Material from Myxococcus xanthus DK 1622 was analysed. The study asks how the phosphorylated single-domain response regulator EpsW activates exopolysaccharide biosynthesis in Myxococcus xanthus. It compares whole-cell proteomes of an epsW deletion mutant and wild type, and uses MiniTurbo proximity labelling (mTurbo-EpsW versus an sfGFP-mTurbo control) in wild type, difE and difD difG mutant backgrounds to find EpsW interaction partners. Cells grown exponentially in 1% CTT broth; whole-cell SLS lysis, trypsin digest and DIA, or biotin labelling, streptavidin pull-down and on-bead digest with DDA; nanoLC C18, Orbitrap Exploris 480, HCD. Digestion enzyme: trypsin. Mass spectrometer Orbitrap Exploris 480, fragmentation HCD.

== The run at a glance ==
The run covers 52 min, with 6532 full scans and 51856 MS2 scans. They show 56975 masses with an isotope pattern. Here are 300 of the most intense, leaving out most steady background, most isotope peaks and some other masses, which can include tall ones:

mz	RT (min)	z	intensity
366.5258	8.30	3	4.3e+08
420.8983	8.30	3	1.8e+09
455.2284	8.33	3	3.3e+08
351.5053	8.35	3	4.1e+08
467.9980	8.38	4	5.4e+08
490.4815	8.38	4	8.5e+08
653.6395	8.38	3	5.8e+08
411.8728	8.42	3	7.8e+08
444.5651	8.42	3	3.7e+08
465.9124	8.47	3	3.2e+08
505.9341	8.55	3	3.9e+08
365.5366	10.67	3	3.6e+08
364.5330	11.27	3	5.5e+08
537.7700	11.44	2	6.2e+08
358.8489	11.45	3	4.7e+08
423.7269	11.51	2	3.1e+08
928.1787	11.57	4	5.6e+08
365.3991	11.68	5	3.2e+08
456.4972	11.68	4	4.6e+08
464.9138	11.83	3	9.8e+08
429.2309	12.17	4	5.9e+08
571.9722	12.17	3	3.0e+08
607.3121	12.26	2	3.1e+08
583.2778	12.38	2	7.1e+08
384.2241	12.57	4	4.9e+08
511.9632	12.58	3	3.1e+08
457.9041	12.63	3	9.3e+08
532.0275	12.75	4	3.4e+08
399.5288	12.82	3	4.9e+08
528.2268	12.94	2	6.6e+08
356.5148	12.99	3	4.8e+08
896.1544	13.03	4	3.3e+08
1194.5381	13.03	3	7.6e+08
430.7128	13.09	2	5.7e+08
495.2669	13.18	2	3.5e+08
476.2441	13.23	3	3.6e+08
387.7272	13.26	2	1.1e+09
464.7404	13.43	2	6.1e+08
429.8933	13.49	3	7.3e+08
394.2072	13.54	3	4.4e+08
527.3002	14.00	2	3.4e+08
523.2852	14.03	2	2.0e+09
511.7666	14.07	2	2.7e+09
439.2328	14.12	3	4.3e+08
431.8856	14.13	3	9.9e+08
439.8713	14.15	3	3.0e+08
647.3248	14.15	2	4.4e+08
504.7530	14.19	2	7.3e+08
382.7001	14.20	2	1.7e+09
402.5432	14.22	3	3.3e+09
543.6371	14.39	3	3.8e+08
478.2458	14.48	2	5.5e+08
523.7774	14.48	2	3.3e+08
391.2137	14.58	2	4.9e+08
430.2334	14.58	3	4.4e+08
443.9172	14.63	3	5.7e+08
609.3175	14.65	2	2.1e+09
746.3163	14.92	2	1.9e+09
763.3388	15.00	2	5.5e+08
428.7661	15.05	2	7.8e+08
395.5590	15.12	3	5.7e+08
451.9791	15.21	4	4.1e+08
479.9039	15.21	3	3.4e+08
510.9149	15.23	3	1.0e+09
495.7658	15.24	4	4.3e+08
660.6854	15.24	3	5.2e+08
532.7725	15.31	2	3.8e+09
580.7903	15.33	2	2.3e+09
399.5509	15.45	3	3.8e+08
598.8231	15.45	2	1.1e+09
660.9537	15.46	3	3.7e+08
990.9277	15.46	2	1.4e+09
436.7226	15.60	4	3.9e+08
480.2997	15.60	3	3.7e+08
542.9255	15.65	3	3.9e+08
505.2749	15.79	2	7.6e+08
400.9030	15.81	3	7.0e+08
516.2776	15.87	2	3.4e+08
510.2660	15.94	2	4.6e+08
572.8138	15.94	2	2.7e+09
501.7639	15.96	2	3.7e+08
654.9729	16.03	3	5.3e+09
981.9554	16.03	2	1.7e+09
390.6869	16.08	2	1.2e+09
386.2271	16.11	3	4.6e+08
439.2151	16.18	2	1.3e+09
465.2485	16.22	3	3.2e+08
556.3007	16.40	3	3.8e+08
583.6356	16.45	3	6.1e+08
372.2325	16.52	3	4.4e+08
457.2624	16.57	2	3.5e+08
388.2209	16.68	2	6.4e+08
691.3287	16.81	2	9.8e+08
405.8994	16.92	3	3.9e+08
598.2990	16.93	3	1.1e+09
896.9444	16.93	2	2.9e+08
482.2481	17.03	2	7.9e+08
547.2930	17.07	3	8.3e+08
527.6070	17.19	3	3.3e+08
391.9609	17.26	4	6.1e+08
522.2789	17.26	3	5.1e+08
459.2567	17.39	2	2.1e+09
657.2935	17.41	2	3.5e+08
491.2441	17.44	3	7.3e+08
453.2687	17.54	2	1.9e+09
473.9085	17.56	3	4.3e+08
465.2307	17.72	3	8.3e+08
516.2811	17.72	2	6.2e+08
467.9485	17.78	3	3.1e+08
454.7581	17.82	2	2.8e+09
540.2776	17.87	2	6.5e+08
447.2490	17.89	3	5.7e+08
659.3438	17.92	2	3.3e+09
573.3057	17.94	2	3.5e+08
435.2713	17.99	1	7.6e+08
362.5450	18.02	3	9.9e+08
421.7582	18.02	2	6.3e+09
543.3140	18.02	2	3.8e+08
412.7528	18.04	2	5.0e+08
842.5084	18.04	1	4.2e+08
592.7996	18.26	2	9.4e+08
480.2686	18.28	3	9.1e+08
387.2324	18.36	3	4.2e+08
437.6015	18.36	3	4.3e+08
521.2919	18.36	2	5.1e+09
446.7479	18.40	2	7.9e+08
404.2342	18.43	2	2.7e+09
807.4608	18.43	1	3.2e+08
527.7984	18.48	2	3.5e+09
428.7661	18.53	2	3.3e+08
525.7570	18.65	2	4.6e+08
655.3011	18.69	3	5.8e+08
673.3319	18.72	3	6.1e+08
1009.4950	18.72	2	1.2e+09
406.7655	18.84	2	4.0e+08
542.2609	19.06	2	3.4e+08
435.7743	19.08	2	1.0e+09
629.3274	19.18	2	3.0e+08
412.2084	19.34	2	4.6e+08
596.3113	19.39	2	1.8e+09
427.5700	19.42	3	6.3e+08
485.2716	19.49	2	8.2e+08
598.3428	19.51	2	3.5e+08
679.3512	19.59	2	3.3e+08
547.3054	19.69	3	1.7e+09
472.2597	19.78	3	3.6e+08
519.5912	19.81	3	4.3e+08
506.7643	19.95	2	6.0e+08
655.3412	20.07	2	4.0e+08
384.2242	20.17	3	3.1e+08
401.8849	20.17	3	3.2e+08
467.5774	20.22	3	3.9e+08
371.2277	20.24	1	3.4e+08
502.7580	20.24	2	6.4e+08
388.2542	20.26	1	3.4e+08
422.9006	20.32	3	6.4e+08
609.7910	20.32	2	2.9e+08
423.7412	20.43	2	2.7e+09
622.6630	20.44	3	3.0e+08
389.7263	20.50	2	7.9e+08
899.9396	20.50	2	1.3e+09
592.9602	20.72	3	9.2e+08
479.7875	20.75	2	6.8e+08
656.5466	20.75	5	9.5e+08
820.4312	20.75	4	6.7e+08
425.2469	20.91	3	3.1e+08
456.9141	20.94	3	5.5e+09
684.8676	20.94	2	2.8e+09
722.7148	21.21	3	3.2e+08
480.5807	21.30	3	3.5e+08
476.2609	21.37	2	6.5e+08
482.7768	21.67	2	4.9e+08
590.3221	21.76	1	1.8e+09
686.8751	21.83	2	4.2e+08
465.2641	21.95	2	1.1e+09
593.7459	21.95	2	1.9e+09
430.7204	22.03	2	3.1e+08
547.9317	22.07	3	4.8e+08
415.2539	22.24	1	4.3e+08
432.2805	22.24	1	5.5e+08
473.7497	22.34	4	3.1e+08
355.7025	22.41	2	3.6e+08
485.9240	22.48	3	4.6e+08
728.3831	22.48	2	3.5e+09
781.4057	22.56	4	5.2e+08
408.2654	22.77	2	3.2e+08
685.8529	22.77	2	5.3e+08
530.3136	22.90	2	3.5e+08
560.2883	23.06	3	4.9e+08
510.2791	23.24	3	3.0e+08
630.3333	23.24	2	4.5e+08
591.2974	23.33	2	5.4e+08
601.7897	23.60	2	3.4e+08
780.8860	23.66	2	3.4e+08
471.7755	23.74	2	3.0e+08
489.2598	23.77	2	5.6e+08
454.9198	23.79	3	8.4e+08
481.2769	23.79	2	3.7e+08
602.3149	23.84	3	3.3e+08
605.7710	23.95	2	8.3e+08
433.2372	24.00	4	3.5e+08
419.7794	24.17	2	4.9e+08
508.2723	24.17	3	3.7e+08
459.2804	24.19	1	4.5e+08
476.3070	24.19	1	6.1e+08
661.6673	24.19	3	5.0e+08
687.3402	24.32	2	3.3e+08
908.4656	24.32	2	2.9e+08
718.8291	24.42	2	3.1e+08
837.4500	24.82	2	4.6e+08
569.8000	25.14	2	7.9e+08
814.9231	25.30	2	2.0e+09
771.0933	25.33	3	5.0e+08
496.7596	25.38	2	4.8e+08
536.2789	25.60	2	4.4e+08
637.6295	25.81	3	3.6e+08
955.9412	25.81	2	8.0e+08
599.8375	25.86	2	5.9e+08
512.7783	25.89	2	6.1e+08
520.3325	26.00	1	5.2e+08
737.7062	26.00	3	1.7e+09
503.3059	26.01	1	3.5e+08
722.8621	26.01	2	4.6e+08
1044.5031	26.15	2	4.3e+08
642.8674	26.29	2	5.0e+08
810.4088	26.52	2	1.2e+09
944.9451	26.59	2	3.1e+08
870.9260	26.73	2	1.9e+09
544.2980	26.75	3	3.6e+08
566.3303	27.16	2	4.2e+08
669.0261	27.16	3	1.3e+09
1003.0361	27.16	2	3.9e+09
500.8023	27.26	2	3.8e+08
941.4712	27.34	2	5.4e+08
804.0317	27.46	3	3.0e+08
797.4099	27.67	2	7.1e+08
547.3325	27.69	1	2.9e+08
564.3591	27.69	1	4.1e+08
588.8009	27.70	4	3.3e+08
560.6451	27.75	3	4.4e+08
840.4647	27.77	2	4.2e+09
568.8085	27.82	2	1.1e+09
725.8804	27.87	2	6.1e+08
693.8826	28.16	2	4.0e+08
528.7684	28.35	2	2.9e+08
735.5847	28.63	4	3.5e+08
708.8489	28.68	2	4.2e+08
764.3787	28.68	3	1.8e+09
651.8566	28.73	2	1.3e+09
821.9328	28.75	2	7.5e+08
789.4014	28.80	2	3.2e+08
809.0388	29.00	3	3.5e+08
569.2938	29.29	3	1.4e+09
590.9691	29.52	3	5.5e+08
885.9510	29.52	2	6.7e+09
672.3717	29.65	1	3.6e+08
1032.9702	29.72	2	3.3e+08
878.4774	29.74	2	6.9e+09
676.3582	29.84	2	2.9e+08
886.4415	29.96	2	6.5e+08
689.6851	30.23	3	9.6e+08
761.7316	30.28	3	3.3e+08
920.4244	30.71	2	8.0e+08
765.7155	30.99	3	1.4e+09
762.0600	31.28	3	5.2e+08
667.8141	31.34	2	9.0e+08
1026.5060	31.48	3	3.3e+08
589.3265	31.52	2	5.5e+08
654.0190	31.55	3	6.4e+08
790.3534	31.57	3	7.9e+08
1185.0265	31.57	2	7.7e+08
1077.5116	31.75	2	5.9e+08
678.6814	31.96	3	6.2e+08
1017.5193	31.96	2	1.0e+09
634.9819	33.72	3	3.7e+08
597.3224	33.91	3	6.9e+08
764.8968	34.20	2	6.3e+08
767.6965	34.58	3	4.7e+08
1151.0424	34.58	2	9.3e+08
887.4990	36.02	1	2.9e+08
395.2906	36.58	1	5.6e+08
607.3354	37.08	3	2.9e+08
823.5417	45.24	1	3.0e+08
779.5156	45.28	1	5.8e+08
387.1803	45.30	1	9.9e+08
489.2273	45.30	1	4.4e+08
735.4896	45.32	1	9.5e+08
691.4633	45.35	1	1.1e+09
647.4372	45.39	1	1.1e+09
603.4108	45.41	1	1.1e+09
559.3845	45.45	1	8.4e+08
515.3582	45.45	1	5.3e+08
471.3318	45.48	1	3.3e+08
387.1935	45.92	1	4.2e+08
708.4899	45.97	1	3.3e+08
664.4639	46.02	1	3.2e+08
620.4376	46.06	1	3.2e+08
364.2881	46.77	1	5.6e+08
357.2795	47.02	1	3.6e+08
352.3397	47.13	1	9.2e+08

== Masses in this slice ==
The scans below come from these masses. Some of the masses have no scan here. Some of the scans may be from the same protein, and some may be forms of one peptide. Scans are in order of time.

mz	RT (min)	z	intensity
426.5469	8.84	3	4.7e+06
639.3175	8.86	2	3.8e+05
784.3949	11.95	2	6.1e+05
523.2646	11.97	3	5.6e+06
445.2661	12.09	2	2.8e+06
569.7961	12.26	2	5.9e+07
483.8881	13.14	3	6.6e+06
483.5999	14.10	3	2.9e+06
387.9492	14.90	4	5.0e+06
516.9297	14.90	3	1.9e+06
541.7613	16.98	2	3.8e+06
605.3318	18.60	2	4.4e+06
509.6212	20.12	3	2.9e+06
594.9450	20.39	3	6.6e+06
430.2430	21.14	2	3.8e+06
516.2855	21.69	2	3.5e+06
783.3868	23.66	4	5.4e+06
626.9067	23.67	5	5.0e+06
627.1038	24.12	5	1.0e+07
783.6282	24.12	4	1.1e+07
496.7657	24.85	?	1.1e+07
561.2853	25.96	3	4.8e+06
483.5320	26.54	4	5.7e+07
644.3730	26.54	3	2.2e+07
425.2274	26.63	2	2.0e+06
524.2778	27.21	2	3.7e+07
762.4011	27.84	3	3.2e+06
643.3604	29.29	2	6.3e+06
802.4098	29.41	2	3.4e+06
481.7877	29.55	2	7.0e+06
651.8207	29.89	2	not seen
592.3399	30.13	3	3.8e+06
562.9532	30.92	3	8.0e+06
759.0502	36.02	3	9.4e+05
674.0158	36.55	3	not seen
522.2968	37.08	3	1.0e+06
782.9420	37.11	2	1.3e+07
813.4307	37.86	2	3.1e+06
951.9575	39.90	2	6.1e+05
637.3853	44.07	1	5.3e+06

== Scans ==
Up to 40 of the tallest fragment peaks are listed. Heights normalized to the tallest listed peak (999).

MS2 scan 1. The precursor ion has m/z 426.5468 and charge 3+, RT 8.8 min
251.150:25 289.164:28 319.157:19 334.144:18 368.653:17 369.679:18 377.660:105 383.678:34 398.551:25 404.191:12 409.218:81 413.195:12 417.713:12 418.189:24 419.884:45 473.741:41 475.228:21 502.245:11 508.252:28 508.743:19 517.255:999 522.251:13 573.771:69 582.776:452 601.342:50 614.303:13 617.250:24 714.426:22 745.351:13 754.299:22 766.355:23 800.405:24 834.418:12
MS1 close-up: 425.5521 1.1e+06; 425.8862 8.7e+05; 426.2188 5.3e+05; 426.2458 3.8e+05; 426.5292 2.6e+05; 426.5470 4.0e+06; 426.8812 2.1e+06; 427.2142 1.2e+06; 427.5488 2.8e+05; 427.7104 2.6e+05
Peptide matches:
#1 LMSESVRGEGGR (99%)
Source protein: succinate dehydrogenase (sdhA, Q1D6J1)
Peaks accounted for: y3 at 289.164, y8++ at 409.218, y9++ at 473.741, y5 at 475.228, y10-H2O++ at 508.252, y10-NH3++ at 508.743, y10++ at 517.255, y11-H2O++ at 573.771, y11++ at 582.776, y6-NH3 at 614.303, y8-NH3 at 800.405

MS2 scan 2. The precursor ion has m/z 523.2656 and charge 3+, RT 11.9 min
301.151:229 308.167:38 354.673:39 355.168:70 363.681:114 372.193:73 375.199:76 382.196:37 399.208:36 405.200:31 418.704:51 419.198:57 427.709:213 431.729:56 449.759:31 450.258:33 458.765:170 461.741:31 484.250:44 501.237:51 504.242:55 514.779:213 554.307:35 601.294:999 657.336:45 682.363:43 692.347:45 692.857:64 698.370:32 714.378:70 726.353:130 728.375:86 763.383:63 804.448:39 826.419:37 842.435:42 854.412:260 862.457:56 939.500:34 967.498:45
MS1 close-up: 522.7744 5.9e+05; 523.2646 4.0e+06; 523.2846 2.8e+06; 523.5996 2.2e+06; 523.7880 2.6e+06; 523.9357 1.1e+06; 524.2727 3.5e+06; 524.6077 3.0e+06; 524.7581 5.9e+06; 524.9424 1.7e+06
Peptide matches:
#1 GDTRAPQQIPEAER (99%)
Source protein: succinate dehydrogenase (sdhA, Q1D6J1)
Peaks accounted for: y5++ at 301.151, b7-H2O++ at 354.673, b7-NH3++ at 355.168, b7++ at 363.681, y3 at 375.199, b8-H2O++ at 418.704, b8-NH3++ at 419.198, b8++ at 427.709, b9++ at 484.250, b5 at 501.237, y4 at 504.242, y5 at 601.294, y12++ at 698.370, y6 at 714.378, b7 at 726.353, a8 at 826.419, y7 at 842.435, b8 at 854.412, a9 at 939.500, b9 at 967.498

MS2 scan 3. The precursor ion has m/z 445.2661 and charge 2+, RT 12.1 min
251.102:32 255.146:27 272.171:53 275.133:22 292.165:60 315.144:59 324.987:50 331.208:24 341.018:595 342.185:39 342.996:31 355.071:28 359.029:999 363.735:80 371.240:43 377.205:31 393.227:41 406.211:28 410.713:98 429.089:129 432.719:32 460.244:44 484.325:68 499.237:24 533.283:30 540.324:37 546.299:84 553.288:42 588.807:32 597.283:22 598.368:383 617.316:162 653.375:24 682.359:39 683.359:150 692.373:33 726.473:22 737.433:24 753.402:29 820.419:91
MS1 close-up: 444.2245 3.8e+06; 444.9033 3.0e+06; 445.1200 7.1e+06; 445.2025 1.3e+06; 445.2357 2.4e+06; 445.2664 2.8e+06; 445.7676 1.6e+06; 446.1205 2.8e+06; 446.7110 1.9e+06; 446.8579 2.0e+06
Peptide matches:
#1 YKNLVPR (99%)
Source protein: succinate dehydrogenase (sdhA, Q1D6J1)
Peaks accounted for: y2-NH3 at 255.146, y2 at 272.171, b2 at 292.165, y6++ at 363.735, y3 at 371.240, b3 at 406.211, y4 at 484.325, y5 at 598.368

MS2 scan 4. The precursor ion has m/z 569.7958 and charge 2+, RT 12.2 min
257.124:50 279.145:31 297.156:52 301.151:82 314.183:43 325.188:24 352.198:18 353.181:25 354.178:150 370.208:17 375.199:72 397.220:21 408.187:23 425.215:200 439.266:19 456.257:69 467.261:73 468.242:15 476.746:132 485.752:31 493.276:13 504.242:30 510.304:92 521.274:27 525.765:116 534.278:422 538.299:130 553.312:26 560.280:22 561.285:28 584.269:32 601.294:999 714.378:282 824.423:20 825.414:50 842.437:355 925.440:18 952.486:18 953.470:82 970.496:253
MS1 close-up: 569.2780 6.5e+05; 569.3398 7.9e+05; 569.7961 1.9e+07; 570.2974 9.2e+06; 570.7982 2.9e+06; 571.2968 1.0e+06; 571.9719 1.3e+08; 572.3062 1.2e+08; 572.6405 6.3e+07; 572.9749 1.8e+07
Against scan 2, the neutral mass is about 429.20 Da lighter. Recurring here: that scan's y3, y4, y5, y5++, y6 and y7. Shifted by that mass: that scan's b7 to 297.156 (b3 here), b8 to 425.215 (b4 here), b9 to 538.299 (b5 here).
Peptide matches:
#1 APQQIPEAER (99%)
Source protein: succinate dehydrogenase (sdhA, Q1D6J1)
Peaks accounted for: int(QQ) at 257.124, b3-H2O at 279.145, b3 at 297.156, y5++ at 301.151, int(PQQ) at 354.178, int(QQI) at 370.208, y3 at 375.199, a4 at 397.220, b4-NH3 at 408.187, b4 at 425.215, int(PQQI) at 467.261, int(QIPE) at 468.242, y8-H2O++ at 476.746, y8++ at 485.752, y4 at 504.242, a5 at 510.304, b5-NH3 at 521.274, y9-NH3++ at 525.765, y9++ at 534.278, b5 at 538.299, parent-NH3++ at 561.285, y5-NH3 at 584.269, y5 at 601.294, y6 at 714.378, y7-H2O at 824.423, y7-NH3 at 825.414, y7 at 842.437, y8-H2O at 952.486, y8-NH3 at 953.470, y8 at 970.496

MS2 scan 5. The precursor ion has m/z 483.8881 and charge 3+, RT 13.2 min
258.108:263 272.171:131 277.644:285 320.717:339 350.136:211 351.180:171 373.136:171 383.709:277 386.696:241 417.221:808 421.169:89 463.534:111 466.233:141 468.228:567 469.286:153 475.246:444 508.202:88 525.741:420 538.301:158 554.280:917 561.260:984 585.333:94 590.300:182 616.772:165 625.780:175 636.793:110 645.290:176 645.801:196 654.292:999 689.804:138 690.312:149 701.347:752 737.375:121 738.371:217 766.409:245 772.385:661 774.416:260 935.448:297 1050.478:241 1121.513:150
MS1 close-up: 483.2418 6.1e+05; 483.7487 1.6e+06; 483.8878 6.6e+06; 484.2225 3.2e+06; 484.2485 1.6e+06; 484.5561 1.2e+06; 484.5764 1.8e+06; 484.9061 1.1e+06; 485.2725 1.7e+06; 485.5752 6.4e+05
Peptide matches:
#1 AAGEADYAFHGANR (99%)
Source protein: succinate dehydrogenase (sdhA, Q1D6J1)
Peaks accounted for: int(AGE) at 258.108, y5++ at 277.644, int(ADY) at 350.136, y6++ at 351.180, int(GEAD) at 373.136, y7++ at 386.696, y4 at 417.221, int(ADYA) at 421.169, y8++ at 468.228, y9++ at 525.741, y5 at 554.280, y10++ at 561.260, y11-H2O++ at 616.772, y11++ at 625.780, y12-H2O++ at 645.290, y12++ at 654.292, y6 at 701.347, y7 at 772.385, y8 at 935.448, y9 at 1050.478, y10 at 1121.513

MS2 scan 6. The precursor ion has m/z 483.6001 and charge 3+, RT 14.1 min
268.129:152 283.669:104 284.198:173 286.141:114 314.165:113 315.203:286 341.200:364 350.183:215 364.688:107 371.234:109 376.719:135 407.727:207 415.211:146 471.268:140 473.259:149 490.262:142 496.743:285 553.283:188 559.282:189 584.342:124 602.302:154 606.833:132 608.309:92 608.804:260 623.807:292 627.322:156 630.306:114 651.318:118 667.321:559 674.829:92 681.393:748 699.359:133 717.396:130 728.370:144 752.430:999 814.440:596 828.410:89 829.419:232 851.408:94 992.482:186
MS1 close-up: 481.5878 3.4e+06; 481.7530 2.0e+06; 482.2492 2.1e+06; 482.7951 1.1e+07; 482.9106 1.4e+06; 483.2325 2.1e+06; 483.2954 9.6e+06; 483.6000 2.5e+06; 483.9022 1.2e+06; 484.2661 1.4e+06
Peptide matches:
#1 VHPTSIPGEDKLR (65%)
Source protein: succinate dehydrogenase (sdhA, Q1D6J1), if the peptide is right
Peaks accounted for: y7++ at 407.727, y11++ at 606.833, y6 at 717.396, y7 at 814.440

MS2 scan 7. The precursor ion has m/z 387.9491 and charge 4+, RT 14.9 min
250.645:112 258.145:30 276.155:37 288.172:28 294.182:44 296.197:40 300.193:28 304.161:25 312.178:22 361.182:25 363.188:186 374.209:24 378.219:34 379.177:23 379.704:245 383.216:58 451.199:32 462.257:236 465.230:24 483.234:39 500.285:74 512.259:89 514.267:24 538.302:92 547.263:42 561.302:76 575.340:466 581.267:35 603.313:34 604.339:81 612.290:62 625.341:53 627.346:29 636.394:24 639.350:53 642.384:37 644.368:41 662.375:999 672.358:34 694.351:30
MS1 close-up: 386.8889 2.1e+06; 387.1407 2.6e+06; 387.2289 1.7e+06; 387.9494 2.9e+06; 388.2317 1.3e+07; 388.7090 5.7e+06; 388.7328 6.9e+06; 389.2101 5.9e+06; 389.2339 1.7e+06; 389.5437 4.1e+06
Peptide matches:
#1 TEGSDHALILEAHR (90%)
Source protein: Phosphoenolpyruvate-protein phosphotransferase (ptsI, Q1CY71)
Peaks accounted for: y2 at 312.178, y3 at 383.216, y4 at 512.259, y5 at 625.341

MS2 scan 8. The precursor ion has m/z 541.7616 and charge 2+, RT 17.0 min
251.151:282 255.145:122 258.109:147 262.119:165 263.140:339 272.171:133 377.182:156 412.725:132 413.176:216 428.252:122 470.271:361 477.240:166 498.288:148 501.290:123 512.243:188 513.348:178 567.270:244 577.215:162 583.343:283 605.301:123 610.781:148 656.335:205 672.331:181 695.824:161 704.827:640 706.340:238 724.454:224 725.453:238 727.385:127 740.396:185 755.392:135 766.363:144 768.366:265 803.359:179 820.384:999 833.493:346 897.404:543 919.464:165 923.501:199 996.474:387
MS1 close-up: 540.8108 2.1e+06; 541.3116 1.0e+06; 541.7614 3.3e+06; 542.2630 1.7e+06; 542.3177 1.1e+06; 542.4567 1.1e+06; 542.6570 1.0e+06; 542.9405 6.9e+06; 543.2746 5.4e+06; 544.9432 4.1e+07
Peptide matches:
#1 YVNFEADPK (50%)
Source protein: succinate dehydrogenase (sdhA, Q1D6J1), if the peptide is right
Peaks accounted for: b2 at 263.140, b3 at 377.182, y6 at 706.340, y7-NH3 at 803.359, y7 at 820.384, y8 at 919.464

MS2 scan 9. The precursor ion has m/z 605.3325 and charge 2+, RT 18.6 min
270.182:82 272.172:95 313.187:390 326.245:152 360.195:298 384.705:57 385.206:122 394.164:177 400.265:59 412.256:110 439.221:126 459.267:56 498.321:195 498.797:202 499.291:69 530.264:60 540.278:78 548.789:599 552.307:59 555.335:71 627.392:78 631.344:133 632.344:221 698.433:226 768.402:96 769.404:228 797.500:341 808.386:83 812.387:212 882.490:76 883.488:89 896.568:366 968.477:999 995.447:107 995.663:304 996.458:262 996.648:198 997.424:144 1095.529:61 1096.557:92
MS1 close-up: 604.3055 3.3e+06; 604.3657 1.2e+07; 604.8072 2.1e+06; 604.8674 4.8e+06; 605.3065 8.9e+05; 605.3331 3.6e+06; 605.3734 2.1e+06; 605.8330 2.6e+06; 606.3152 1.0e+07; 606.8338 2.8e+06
Peptide matches:
#1 IKGVMEIYEK (99%)
Source protein: succinate dehydrogenase (sdhA, Q1D6J1)
Peaks accounted for: y3 at 439.221, y9-NH3++ at 540.278, y9++ at 548.789, y4 at 552.307, y6 at 812.387, y8 at 968.477, y9 at 1096.557

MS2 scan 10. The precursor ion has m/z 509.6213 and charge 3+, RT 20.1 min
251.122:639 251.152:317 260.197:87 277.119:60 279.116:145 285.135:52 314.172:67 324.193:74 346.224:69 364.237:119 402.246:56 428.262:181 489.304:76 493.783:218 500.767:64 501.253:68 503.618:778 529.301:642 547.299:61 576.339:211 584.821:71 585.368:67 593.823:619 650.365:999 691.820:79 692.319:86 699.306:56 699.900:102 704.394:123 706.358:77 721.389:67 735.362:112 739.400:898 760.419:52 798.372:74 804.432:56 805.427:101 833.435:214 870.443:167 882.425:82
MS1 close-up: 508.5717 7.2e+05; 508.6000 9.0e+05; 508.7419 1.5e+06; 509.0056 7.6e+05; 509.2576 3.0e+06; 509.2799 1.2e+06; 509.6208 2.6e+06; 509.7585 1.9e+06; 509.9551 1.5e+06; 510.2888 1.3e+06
Peptide matches:
#1 QVLEAMGGRPVTIR (99%)
Source protein: Phosphoenolpyruvate-protein phosphotransferase (ptsI, Q1CY71)
Peaks accounted for: int(LEA) at 314.172, b3-NH3 at 324.193, y8++ at 428.262, y9++ at 493.783, parent-H2O+++ at 503.618, y10++ at 529.301, y11-H2O++ at 584.821, y5 at 585.368, y11++ at 593.823, y12++ at 650.365, y13++ at 699.900

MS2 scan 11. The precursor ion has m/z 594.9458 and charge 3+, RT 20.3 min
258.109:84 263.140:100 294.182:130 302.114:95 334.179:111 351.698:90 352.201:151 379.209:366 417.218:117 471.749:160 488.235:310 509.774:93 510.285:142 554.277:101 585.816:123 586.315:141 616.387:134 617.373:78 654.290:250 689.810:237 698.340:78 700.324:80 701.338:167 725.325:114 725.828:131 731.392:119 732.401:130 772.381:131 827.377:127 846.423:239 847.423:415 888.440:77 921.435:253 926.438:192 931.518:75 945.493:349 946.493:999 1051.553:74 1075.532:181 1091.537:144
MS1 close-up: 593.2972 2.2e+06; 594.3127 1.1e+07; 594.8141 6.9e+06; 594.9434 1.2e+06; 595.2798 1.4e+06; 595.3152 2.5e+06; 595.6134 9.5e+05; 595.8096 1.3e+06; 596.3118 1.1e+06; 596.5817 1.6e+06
Relative to scan 5, the neutral mass is about 333.17 Da heavier. Recurring here: that scan's y4, y5, y6, y7 and y12++.
Peptide matches:
#1 GLYAAGEADYAFHGANR (90%)
Source protein: succinate dehydrogenase (sdhA, Q1D6J1)
Peaks accounted for: y4 at 417.218, y5 at 554.277, y12++ at 654.290, y13++ at 689.810, y6 at 701.338, y14++ at 725.325, y14++ M+1 at 725.828, y7 at 772.381

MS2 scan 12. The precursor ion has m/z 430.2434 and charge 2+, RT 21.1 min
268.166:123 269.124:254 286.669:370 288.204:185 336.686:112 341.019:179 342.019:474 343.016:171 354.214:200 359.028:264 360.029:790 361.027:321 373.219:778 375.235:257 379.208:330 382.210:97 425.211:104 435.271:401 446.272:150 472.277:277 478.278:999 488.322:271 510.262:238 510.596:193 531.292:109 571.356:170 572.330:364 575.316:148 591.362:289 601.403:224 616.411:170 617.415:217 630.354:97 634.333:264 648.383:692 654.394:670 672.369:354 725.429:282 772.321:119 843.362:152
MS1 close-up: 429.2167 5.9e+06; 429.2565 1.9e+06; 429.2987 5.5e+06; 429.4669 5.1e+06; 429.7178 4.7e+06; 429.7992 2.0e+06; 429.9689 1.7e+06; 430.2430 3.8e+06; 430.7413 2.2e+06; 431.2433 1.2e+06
Peptide matches:
#1 GGPGIVFGR (99%)
Source protein: succinate dehydrogenase (sdhA, Q1D6J1)
Peaks accounted for: int(PGI) at 268.166, b4 at 269.124, a5 at 354.214, y7++ at 373.219, y3 at 379.208, b5 at 382.210, y4 at 478.278, y5 at 591.362, y6 at 648.383

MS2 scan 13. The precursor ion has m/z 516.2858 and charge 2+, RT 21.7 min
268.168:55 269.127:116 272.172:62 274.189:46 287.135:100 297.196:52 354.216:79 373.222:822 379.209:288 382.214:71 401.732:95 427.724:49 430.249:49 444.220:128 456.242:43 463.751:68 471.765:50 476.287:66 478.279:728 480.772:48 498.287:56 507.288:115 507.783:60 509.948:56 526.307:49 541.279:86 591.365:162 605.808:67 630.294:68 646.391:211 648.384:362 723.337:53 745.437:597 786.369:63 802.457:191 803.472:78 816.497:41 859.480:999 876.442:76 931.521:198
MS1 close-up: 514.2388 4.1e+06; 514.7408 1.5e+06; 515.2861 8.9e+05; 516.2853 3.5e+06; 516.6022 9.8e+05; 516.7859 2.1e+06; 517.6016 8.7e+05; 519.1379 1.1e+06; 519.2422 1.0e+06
Relative to scan 12, this peptide measures about 172.08 Da heavier. Recurring here: that scan's y3, y4, y5, y6 and y7++.
Peptide matches:
#1 ATGGPGIVFGR (99%)
Source protein: succinate dehydrogenase (sdhA, Q1D6J1)
Peaks accounted for: int(PGI) at 268.168, b4-H2O at 269.127, b4 at 287.135, y7++ at 373.222, y3 at 379.209, y8++ at 401.732, y10-H2O++ at 471.765, y4 at 478.279, y10++ at 480.772, y5 at 591.365, y6 at 648.384, y7 at 745.437, y8 at 802.457, y9 at 859.480

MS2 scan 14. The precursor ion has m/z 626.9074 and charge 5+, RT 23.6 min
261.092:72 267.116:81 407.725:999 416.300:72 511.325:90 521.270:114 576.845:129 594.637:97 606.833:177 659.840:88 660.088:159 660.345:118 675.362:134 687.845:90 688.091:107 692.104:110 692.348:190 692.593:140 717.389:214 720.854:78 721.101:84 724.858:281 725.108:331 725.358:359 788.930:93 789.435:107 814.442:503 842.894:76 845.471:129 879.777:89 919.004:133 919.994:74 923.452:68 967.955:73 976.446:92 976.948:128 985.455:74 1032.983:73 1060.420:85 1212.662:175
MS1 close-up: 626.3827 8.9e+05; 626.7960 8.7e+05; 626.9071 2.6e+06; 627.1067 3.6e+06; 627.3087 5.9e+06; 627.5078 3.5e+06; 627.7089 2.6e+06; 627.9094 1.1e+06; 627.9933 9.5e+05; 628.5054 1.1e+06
Peptide matches:
#1 AYMEGAHYANGEFIQVHPTSIPGEDKLR (90%)
Source protein: succinate dehydrogenase (sdhA, Q1D6J1)
Peaks accounted for: int(ME) at 261.092, y7++ at 407.725, y3 at 416.300, y11++ at 606.833, y12++ at 675.362, y6 at 717.389, y14++ at 788.930, y14++ M+1 at 789.435, y7 at 814.442, y15++ at 845.471, y16++ at 919.004, y11 at 1212.662

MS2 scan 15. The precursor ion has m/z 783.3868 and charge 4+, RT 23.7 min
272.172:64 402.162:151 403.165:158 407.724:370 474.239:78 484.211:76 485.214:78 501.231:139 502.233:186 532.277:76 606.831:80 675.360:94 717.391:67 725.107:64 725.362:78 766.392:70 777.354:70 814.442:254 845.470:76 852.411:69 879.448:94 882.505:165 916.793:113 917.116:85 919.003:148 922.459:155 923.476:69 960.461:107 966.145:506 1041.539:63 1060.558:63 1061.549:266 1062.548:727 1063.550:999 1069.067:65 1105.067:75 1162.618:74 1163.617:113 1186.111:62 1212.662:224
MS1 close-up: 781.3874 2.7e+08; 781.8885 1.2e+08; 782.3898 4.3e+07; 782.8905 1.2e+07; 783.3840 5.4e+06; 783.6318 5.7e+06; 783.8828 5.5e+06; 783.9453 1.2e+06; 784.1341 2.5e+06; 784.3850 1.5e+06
The same neutral mass as scan 14, in a different charge state and at about the same time. Recurring here: scan 14's y6, y7, y7++, y11, y11++, y12++, y15++ and y16++.
Peptide matches:
#1 AYMEGAHYANGEFIQVHPTSIPGEDKLR (90%)
Source protein: succinate dehydrogenase (sdhA, Q1D6J1)
Peaks accounted for: y7++ at 407.724, y11++ at 606.831, y12++ at 675.360, y6 at 717.391, y7 at 814.442, y15++ at 845.470, y24+++ at 879.448, y16++ at 919.003, y25+++ at 922.459, y26+++ at 966.145, y19-NH3++ at 1060.558, y19++ at 1069.067, y21++ at 1186.111, y11 at 1212.662

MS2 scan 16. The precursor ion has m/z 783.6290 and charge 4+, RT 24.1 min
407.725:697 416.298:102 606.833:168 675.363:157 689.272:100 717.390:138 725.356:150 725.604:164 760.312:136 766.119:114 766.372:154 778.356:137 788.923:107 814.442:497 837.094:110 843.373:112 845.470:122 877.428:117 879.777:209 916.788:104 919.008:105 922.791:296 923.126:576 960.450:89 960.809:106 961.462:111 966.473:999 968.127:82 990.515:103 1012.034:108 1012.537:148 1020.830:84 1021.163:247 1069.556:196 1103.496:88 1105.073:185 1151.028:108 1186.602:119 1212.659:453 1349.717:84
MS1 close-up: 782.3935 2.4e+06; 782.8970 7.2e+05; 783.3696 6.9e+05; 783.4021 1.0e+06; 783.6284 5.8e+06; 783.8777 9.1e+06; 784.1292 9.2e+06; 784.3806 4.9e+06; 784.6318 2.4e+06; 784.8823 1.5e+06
Compared with scan 15, this peptide measures about 0.97 Da heavier. The peaks in common include scan 15's y6, y7, y7++, y11, y11++, y12++, y15++ and y16++. Shifted by that mass, divided by the ion's charge: that scan's y19++ to 1069.556, y21++ to 1186.602, y24+++ to 879.777, y25+++ to 922.791, y26+++ to 966.473.
Peptide matches:
#1 AYMEGAHYAN(+0.98)GEFIQVHPTSIPGEDKLR (95%)
Source protein: succinate dehydrogenase (sdhA, Q1D6J1)
Peaks accounted for: y7++ at 407.725, y3 at 416.298, y11++ at 606.833, y12++ at 675.363, y6 at 717.390, b7 at 760.312, y14++ at 788.923, y7 at 814.442, y22+++ at 837.094, y15++ at 845.470, y24+++ at 879.777, y16++ at 919.008, y25+++ at 922.791, y25+++ M+1 at 923.126, y26+++ at 966.473, y18++ at 1012.034, y18++ M+1 at 1012.537, y27+++ at 1020.830, y27+++ M+1 at 1021.163, y19++ at 1069.556, y20++ at 1105.073, b21-NH3++ at 1151.028, y21++ at 1186.602, y11 at 1212.659, y12 at 1349.717

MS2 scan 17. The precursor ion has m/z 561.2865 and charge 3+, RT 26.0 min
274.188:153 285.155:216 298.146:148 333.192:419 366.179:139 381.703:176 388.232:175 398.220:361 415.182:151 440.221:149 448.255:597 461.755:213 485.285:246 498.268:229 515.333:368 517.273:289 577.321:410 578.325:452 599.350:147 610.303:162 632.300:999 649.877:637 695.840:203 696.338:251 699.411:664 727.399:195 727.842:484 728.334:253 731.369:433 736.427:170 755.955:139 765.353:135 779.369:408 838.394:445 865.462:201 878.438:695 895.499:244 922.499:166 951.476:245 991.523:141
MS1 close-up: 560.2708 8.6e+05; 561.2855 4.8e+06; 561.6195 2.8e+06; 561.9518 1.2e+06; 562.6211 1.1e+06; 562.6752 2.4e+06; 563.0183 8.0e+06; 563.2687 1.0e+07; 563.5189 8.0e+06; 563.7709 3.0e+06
Peptide matches:
#1 LMLHDPMLVDEVNR (90%)
Source protein: Phosphoenolpyruvate-protein phosphotransferase (ptsI, Q1CY71)
Peaks accounted for: int(LHD) at 366.179, y3 at 388.232, y4 at 517.273, b5 at 610.303, y5 at 632.300, y6 at 731.369, b7 at 838.394, b8 at 951.476

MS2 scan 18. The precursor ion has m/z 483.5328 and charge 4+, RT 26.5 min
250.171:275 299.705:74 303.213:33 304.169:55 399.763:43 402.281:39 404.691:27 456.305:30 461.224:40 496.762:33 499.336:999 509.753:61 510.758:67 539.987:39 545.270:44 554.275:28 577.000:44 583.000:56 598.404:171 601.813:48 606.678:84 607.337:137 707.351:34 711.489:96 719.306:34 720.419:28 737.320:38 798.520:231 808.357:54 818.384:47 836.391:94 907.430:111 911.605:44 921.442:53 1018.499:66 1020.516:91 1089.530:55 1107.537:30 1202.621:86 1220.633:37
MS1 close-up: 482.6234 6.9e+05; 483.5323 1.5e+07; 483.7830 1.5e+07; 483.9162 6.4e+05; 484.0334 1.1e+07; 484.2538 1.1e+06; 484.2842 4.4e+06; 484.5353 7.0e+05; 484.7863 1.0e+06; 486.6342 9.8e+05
Peptide matches:
#1 LAEAGHQVDVLSLVPVKR (99%)
Source protein: succinate dehydrogenase (sdhA, Q1D6J1)
Peaks accounted for: y4++ at 250.171, y5++ at 299.705, y2 at 303.213, y7++ at 399.763, y3 at 402.281, y8++ at 456.305, b9++ at 461.224, y4 at 499.336, b10++ at 510.758, y15+++ at 539.987, y16+++ at 583.000, y5 at 598.404, b12-H2O++ at 601.813, y17+++ at 606.678, b7 at 707.351, y6 at 711.489, y7 at 798.520, y8 at 911.605, b9 at 921.442, b10 at 1020.516, b12-H2O at 1202.621, b12 at 1220.633

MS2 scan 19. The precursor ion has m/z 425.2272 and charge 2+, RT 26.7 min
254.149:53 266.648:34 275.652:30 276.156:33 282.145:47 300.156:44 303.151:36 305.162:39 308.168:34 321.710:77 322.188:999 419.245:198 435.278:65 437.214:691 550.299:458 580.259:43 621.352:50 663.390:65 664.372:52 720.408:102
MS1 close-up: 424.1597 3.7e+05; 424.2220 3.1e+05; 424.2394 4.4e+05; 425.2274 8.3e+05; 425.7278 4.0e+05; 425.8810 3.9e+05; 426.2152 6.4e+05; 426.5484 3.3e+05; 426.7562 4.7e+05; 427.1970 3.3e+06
Peptide matches:
#1 EGLLDFR (99%)
Source protein: succinate dehydrogenase (sdhA, Q1D6J1)
Peaks accounted for: y4-H2O++ at 266.648, y4++ at 275.652, b3-H2O at 282.145, b3 at 300.156, y2-NH3 at 305.162, y2 at 322.188, y3 at 437.214, y4 at 550.299, y5 at 663.390, y6 at 720.408

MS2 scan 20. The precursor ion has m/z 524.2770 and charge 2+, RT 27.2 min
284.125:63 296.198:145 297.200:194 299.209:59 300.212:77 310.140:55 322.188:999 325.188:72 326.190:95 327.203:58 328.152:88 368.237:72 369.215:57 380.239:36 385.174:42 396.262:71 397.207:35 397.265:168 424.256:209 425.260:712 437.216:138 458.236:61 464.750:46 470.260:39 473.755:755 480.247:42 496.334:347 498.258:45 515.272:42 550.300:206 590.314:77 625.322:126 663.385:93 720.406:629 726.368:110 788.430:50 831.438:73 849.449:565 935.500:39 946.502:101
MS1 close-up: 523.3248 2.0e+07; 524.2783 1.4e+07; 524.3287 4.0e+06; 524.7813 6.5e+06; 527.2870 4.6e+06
Against scan 19, the neutral mass is about 198.10 Da heavier. Shared peaks include that scan's y2, y3, y4, y5 and y6. Shifted by that mass: that scan's b3 to 498.258 (b5 here).
Peptide matches:
#1 TPEGLLDFR (99%)
Source protein: succinate dehydrogenase (sdhA, Q1D6J1)
Peaks accounted for: int(PEG) at 284.125, b3-H2O at 310.140, y2 at 322.188, b3 at 328.152, b4 at 385.174, int(PEGL) at 397.207, y3 at 437.216, y8-H2O++ at 464.750, a5 at 470.260, y8++ at 473.755, b5-H2O at 480.247, b5 at 498.258, parent-H2O++ at 515.272, y4 at 550.300, int(PEGLLD) at 625.322, y5 at 663.385, y6 at 720.406, b7 at 726.368, y7-H2O at 831.438, y7 at 849.449, y8 at 946.502

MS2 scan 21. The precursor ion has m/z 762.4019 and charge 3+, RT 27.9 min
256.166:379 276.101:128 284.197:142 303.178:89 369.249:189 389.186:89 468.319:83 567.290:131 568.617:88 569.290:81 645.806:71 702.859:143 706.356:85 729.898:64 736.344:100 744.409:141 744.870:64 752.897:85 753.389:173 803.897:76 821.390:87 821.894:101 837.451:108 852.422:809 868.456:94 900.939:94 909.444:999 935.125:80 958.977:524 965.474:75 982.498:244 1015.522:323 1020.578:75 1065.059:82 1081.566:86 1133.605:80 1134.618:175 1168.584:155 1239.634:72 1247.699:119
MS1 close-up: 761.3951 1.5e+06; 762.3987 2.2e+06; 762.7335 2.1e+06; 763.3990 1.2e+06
Peptide matches:
#1 GVVLVNPSDEQLAVFREEQR (90%)
Source protein: Phosphoenolpyruvate-protein phosphotransferase (ptsI, Q1CY71)
Peaks accounted for: b3 at 256.166, y2 at 303.178, b4 at 369.249, b5 at 468.319, y13++ at 803.897, y14++ at 852.422, y15-NH3++ at 900.939, y15++ at 909.444, y16++ at 958.977, y17++ at 1015.522, y18++ at 1065.059
Probable second peptide in the scan: LGLASVNTTVGSFTR (2+, m/z 761.92): b3 at 284.197, y5 at 567.290, y8 at 868.456, y9 at 982.498, y10 at 1081.566, y12 at 1239.634

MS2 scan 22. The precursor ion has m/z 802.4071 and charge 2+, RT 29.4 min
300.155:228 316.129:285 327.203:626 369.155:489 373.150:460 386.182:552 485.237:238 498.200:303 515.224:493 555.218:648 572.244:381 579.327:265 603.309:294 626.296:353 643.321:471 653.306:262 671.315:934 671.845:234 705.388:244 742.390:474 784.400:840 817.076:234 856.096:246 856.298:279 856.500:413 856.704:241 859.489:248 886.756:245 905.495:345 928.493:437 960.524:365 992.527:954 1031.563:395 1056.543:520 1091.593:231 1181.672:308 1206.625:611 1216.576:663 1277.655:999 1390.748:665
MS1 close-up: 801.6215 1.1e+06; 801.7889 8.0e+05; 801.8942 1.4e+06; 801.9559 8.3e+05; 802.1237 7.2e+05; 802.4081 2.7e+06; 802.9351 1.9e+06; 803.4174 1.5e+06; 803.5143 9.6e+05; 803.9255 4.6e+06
Peptide matches:
#1 EAVC(+57.02)LATGGPGIVFGR (70%)
Source protein: succinate dehydrogenase (sdhA, Q1D6J1), if the peptide is right
Peaks accounted for: b3 at 300.155, b6-H2O at 626.296, y9 at 859.489, y10 at 960.524, y11 at 1031.563

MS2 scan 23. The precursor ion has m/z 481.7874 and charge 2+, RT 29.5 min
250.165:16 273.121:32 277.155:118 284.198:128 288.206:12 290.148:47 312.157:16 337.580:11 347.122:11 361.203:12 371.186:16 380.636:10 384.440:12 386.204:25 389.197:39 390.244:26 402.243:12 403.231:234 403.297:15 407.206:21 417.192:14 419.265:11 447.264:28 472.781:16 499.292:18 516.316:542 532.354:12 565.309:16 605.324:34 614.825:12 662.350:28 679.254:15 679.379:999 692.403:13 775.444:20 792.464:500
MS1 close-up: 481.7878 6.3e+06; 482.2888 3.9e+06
Peptide matches:
#1 GIIYLLDR (99%)
Source protein: succinate dehydrogenase (sdhA, Q1D6J1)
Peaks accounted for: y2-NH3 at 273.121, int(IY) at 277.155, b3 at 284.198, y2 at 290.148, y3-NH3 at 386.204, y3 at 403.231, a4 at 419.265, b4 at 447.264, parent-H2O++ at 472.781, y4-NH3 at 499.292, y4 at 516.316, y5-NH3 at 662.350, y5 at 679.379, y6-NH3 at 775.444, y6 at 792.464

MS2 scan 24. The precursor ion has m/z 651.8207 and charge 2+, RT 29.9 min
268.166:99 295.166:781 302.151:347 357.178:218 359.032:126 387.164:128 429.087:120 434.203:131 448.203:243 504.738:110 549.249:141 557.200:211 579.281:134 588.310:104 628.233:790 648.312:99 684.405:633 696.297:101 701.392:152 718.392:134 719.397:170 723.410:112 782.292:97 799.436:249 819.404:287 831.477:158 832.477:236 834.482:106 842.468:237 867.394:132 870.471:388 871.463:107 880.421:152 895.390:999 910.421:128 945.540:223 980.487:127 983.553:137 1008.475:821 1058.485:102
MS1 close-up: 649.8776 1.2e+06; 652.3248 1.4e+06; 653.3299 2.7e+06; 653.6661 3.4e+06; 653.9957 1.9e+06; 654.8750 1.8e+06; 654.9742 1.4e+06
Peptide matches:
#1 GMC(+57.02)HAAPGIIYL (70%)
Source protein: succinate dehydrogenase (sdhA, Q1D6J1), if the peptide is right
Peaks accounted for: int(PGI) at 268.166, y2 at 295.166, b9++ at 448.203, b10++ at 504.738, b5 at 557.200, b6 at 628.233, b8 at 782.292, a9 at 867.394, b9 at 895.390, b10 at 1008.475

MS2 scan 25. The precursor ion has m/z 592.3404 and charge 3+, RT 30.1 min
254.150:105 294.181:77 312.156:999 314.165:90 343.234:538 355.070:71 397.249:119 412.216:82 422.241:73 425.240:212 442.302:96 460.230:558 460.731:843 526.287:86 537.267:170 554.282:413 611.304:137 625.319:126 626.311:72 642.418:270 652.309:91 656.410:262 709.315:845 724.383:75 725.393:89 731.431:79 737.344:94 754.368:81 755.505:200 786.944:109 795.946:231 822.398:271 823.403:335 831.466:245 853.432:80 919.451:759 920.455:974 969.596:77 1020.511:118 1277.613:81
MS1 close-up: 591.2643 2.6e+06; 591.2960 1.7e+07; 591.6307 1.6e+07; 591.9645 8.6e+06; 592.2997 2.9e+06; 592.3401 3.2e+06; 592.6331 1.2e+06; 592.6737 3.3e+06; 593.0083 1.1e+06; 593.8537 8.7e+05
Compared with scan 18, the neutral mass is about 156.10 Da lighter. Recurring here: scan 18's b10. Shifted by that mass: scan 18's y4 to 343.234 (y3 here), y5 to 442.302 (y4 here), y7 to 642.418 (y6 here), y8 to 755.505 (y7 here).
Peptide matches:
#1 LAEAGHQVDVLSLVPVK (99%)
Source protein: succinate dehydrogenase (sdhA, Q1D6J1)
Peaks accounted for: y3 at 343.234, y4 at 442.302, y6 at 642.418, y14++ at 731.431, y7 at 755.505, y15-H2O++ at 786.944, y15++ at 795.946, y16++ at 831.466, y9 at 969.596, b10 at 1020.511
Probable second peptide in the scan: EAVPVDLEPLGNDQFK (3+, m/z 590.97): y2 at 294.181, y3 at 422.241, y4 at 537.267, b6 at 611.304, b7 at 724.383, b8 at 853.432

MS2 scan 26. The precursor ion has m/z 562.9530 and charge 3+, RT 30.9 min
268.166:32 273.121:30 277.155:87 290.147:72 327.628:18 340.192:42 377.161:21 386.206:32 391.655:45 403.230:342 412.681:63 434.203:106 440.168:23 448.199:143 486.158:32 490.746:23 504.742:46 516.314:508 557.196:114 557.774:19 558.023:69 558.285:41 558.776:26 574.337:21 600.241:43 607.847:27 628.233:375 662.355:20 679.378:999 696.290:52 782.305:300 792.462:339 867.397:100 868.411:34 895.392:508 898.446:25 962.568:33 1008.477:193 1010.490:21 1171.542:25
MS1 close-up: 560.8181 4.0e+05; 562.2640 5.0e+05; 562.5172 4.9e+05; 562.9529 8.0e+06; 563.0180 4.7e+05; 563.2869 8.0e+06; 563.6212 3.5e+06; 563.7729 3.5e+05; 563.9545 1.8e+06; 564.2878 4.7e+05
Against scan 23, this peptide measures about 724.28 Da heavier. The peaks in common include that scan's y2, y3, y4, y5 and y6. Moved by the same mass: scan 23's b3 to 1008.477 (b10 here), b4 to 1171.542 (b11 here).
Peptide matches:
#1 GMC(+57.02)HAAPGIIYLLDR (99%)
Source protein: succinate dehydrogenase (sdhA, Q1D6J1)
Peaks accounted for: int(PGI) at 268.166, y2-NH3 at 273.121, int(IY) at 277.155, y2 at 290.147, y5++ at 340.192, y3-NH3 at 386.206, b8++ at 391.655, y3 at 403.230, int(C(+57.02)HAA) at 440.168, b9++ at 448.199, b4 at 486.158, b10++ at 504.742, y4 at 516.314, b5 at 557.196, a6 at 600.241, b6 at 628.233, y5-NH3 at 662.355, y5 at 679.378, b8 at 782.305, y6 at 792.462, a9 at 867.397, b9 at 895.392, y8 at 962.568, b10 at 1008.477, b11 at 1171.542

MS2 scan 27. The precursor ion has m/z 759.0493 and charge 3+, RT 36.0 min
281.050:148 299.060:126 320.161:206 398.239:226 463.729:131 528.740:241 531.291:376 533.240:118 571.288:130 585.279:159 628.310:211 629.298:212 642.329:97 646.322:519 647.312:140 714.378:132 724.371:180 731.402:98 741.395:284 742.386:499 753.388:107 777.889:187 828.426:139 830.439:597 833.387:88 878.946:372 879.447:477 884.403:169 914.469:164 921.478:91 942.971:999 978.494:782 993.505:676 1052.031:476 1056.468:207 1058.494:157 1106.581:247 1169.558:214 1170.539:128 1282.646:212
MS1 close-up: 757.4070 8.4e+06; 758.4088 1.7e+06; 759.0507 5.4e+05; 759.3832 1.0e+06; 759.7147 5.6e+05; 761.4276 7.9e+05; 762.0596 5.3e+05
Peptide matches: unknown

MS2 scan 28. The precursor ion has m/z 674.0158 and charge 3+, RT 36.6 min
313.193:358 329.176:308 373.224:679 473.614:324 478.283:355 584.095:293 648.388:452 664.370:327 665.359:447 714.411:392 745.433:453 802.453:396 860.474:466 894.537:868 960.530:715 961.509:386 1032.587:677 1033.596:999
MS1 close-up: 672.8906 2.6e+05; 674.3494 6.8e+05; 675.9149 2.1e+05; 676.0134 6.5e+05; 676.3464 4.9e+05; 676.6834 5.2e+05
Relative to scan 13, the neutral mass is about 988.47 Da heavier. Shared peaks include scan 13's y4, y6, y7, y7++ and y8.
Peptide matches:
#1 TFPAEAVC(+57.02)LATGGPGIVFGR (90%)
Source protein: succinate dehydrogenase (sdhA, Q1D6J1)
Peaks accounted for: y7++ at 373.224, y4 at 478.283, y6 at 648.388, y7 at 745.433, y8 at 802.453, y10 at 960.530

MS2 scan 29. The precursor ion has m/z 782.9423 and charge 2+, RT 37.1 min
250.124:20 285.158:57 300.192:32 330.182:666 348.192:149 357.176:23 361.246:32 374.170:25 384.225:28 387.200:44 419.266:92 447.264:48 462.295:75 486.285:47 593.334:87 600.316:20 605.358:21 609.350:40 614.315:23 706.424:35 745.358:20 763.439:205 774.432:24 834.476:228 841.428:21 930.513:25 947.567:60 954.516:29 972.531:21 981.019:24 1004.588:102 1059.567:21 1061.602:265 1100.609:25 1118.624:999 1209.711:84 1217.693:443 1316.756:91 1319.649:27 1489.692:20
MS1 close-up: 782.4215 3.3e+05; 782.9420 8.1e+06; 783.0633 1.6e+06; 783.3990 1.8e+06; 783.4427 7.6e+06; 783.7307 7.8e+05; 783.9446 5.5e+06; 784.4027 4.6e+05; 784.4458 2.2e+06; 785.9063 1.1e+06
Peptide matches:
#1 FTVVGGGLAGLMTTIK (99%)
Source protein: succinate dehydrogenase (sdhA, Q1D6J1)
Peaks accounted for: int(GGGL) at 285.158, int(TVV) at 300.192, b3-H2O at 330.182, b3 at 348.192, y3 at 361.246, a4 at 419.266, b4 at 447.264, y4 at 462.295, y5 at 593.334, b7-H2O at 600.316, y13++ at 609.350, y6 at 706.424, y7 at 763.439, parent-NH3++ at 774.432, y8 at 834.476, y9 at 947.567, y10 at 1004.588, y11 at 1061.602, y12-H2O at 1100.609, y12 at 1118.624, y13 at 1217.693, y14 at 1316.756

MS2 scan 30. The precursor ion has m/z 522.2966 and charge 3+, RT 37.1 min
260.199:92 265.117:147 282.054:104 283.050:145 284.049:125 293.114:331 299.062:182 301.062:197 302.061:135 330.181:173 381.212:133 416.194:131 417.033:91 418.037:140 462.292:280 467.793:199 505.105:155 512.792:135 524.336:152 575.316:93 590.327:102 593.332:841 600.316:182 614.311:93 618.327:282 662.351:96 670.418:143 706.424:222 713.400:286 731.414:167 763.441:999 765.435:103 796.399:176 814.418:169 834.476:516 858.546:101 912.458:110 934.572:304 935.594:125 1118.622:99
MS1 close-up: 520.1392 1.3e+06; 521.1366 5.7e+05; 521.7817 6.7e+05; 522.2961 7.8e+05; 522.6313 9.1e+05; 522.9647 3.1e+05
The same neutral mass as scan 29, at another charge and at about the same time. Recurring here: scan 29's y4, y5, y6, y7, y8 and y12.
Peptide matches:
#1 FTVVGGGLAGLMTTIK (99%)
Source protein: succinate dehydrogenase (sdhA, Q1D6J1)
Peaks accounted for: y2 at 260.199, b3-H2O at 330.181, y4 at 462.292, y5-H2O at 575.316, y5 at 593.332, b7-H2O at 600.316, b7 at 618.327, y6 at 706.424, b8-H2O at 713.400, b8 at 731.414, y7 at 763.441, y8 at 834.476, y12 at 1118.622

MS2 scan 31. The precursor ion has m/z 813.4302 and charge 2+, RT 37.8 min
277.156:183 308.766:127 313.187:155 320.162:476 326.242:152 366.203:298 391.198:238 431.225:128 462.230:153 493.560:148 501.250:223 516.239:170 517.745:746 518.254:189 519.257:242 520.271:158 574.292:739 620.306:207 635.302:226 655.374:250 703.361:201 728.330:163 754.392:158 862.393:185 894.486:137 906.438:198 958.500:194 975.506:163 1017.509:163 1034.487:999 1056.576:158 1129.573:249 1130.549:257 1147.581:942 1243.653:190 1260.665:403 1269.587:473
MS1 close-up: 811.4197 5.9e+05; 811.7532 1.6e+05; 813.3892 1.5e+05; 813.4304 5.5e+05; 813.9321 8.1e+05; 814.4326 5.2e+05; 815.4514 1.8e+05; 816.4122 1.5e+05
Peptide matches:
#1 TAFAGATTGQQLLYAL (99%)
Source protein: succinate dehydrogenase (sdhA, Q1D6J1)
Peaks accounted for: int(LY) at 277.156, b3 at 320.162, y3 at 366.203, b4 at 391.198, b6-H2O at 501.250, b6 at 519.257, b7 at 620.306, b10 at 906.438, b11 at 1034.487, b12-H2O at 1129.573, b12-NH3 at 1130.549, b12 at 1147.581, b13 at 1260.665

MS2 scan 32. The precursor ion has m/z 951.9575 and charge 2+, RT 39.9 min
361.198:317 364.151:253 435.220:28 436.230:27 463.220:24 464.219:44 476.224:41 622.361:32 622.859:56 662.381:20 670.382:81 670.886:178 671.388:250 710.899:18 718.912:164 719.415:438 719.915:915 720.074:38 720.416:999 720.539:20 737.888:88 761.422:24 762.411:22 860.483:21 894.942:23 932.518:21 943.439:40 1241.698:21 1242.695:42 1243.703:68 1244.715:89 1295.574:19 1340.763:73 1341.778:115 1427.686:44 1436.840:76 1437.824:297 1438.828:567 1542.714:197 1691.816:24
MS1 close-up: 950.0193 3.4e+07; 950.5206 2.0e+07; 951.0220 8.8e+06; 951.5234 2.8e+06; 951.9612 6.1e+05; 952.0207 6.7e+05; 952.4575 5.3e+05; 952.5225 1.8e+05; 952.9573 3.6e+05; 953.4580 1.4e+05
Peptide matches: unidentified

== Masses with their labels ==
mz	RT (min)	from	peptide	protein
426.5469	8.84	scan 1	LMSESVRGEGGR	sdhA
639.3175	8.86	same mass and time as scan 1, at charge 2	LMSESVRGEGGR	sdhA
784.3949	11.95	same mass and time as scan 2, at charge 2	GDTRAPQQIPEAER	sdhA
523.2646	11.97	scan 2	GDTRAPQQIPEAER	sdhA
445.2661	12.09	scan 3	YKNLVPR	sdhA
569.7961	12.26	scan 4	APQQIPEAER	sdhA
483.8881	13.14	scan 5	AAGEADYAFHGANR	sdhA
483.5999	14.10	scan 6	VHPTSIPGEDKLR (uncertain)	sdhA, if the peptide is right
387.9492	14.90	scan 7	TEGSDHALILEAHR	ptsI
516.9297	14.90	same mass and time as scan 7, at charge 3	TEGSDHALILEAHR	ptsI
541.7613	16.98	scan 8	YVNFEADPK (uncertain)	sdhA, if the peptide is right
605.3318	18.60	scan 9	IKGVMEIYEK	sdhA
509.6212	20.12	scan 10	QVLEAMGGRPVTIR	ptsI
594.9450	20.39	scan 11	GLYAAGEADYAFHGANR	sdhA
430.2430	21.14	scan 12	GGPGIVFGR	sdhA
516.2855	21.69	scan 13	ATGGPGIVFGR	sdhA
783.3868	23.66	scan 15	AYMEGAHYANGEFIQVHPTSIPGEDKLR	sdhA
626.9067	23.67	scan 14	AYMEGAHYANGEFIQVHPTSIPGEDKLR	sdhA
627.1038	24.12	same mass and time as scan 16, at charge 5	AYMEGAHYAN(+0.98)GEFIQVHPTSIPGEDKLR	sdhA
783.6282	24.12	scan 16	AYMEGAHYAN(+0.98)GEFIQVHPTSIPGEDKLR	sdhA
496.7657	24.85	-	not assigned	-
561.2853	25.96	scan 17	LMLHDPMLVDEVNR	ptsI
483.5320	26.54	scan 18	LAEAGHQVDVLSLVPVKR	sdhA
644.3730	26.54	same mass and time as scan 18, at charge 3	LAEAGHQVDVLSLVPVKR	sdhA
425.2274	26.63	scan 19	EGLLDFR	sdhA
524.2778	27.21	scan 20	TPEGLLDFR	sdhA
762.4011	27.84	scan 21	GVVLVNPSDEQLAVFREEQR	ptsI
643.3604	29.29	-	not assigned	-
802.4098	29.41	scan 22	EAVC(+57.02)LATGGPGIVFGR (uncertain)	sdhA, if the peptide is right
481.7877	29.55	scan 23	GIIYLLDR	sdhA
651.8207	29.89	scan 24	GMC(+57.02)HAAPGIIYL (uncertain)	sdhA, if the peptide is right
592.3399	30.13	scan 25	LAEAGHQVDVLSLVPVK	sdhA
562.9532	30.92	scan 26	GMC(+57.02)HAAPGIIYLLDR	sdhA
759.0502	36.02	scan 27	not assigned	-
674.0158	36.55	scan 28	TFPAEAVC(+57.02)LATGGPGIVFGR	sdhA
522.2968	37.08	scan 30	FTVVGGGLAGLMTTIK	sdhA
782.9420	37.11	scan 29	FTVVGGGLAGLMTTIK	sdhA
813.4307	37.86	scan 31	TAFAGATTGQQLLYAL	sdhA
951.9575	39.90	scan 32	not assigned	-
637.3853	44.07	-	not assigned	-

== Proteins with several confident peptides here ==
- Scans 1, 2, 3, 4, 5, 9, 11, 12, 13, 14, 15, 16, 18, 19, 20, 23, 25, 26, 28, 29, 30 and 31: 19 peptides of succinate dehydrogenase (sdhA, Q1D6J1). These scans cover residues 8-41, 86-100, 108-116, 126-141, 188-207, 222-261, 269-282, 293-299, 339-348 and 399-415 of its 626 residues. Scans 6, 8, 22 and 24 may belong here too.
- Scans 7, 10, 17 and 21: 4 peptides of Phosphoenolpyruvate-protein phosphotransferase (ptsI, Q1CY71). These scans cover residues 73-100, 235-254 and 329-342 of its 617 residues.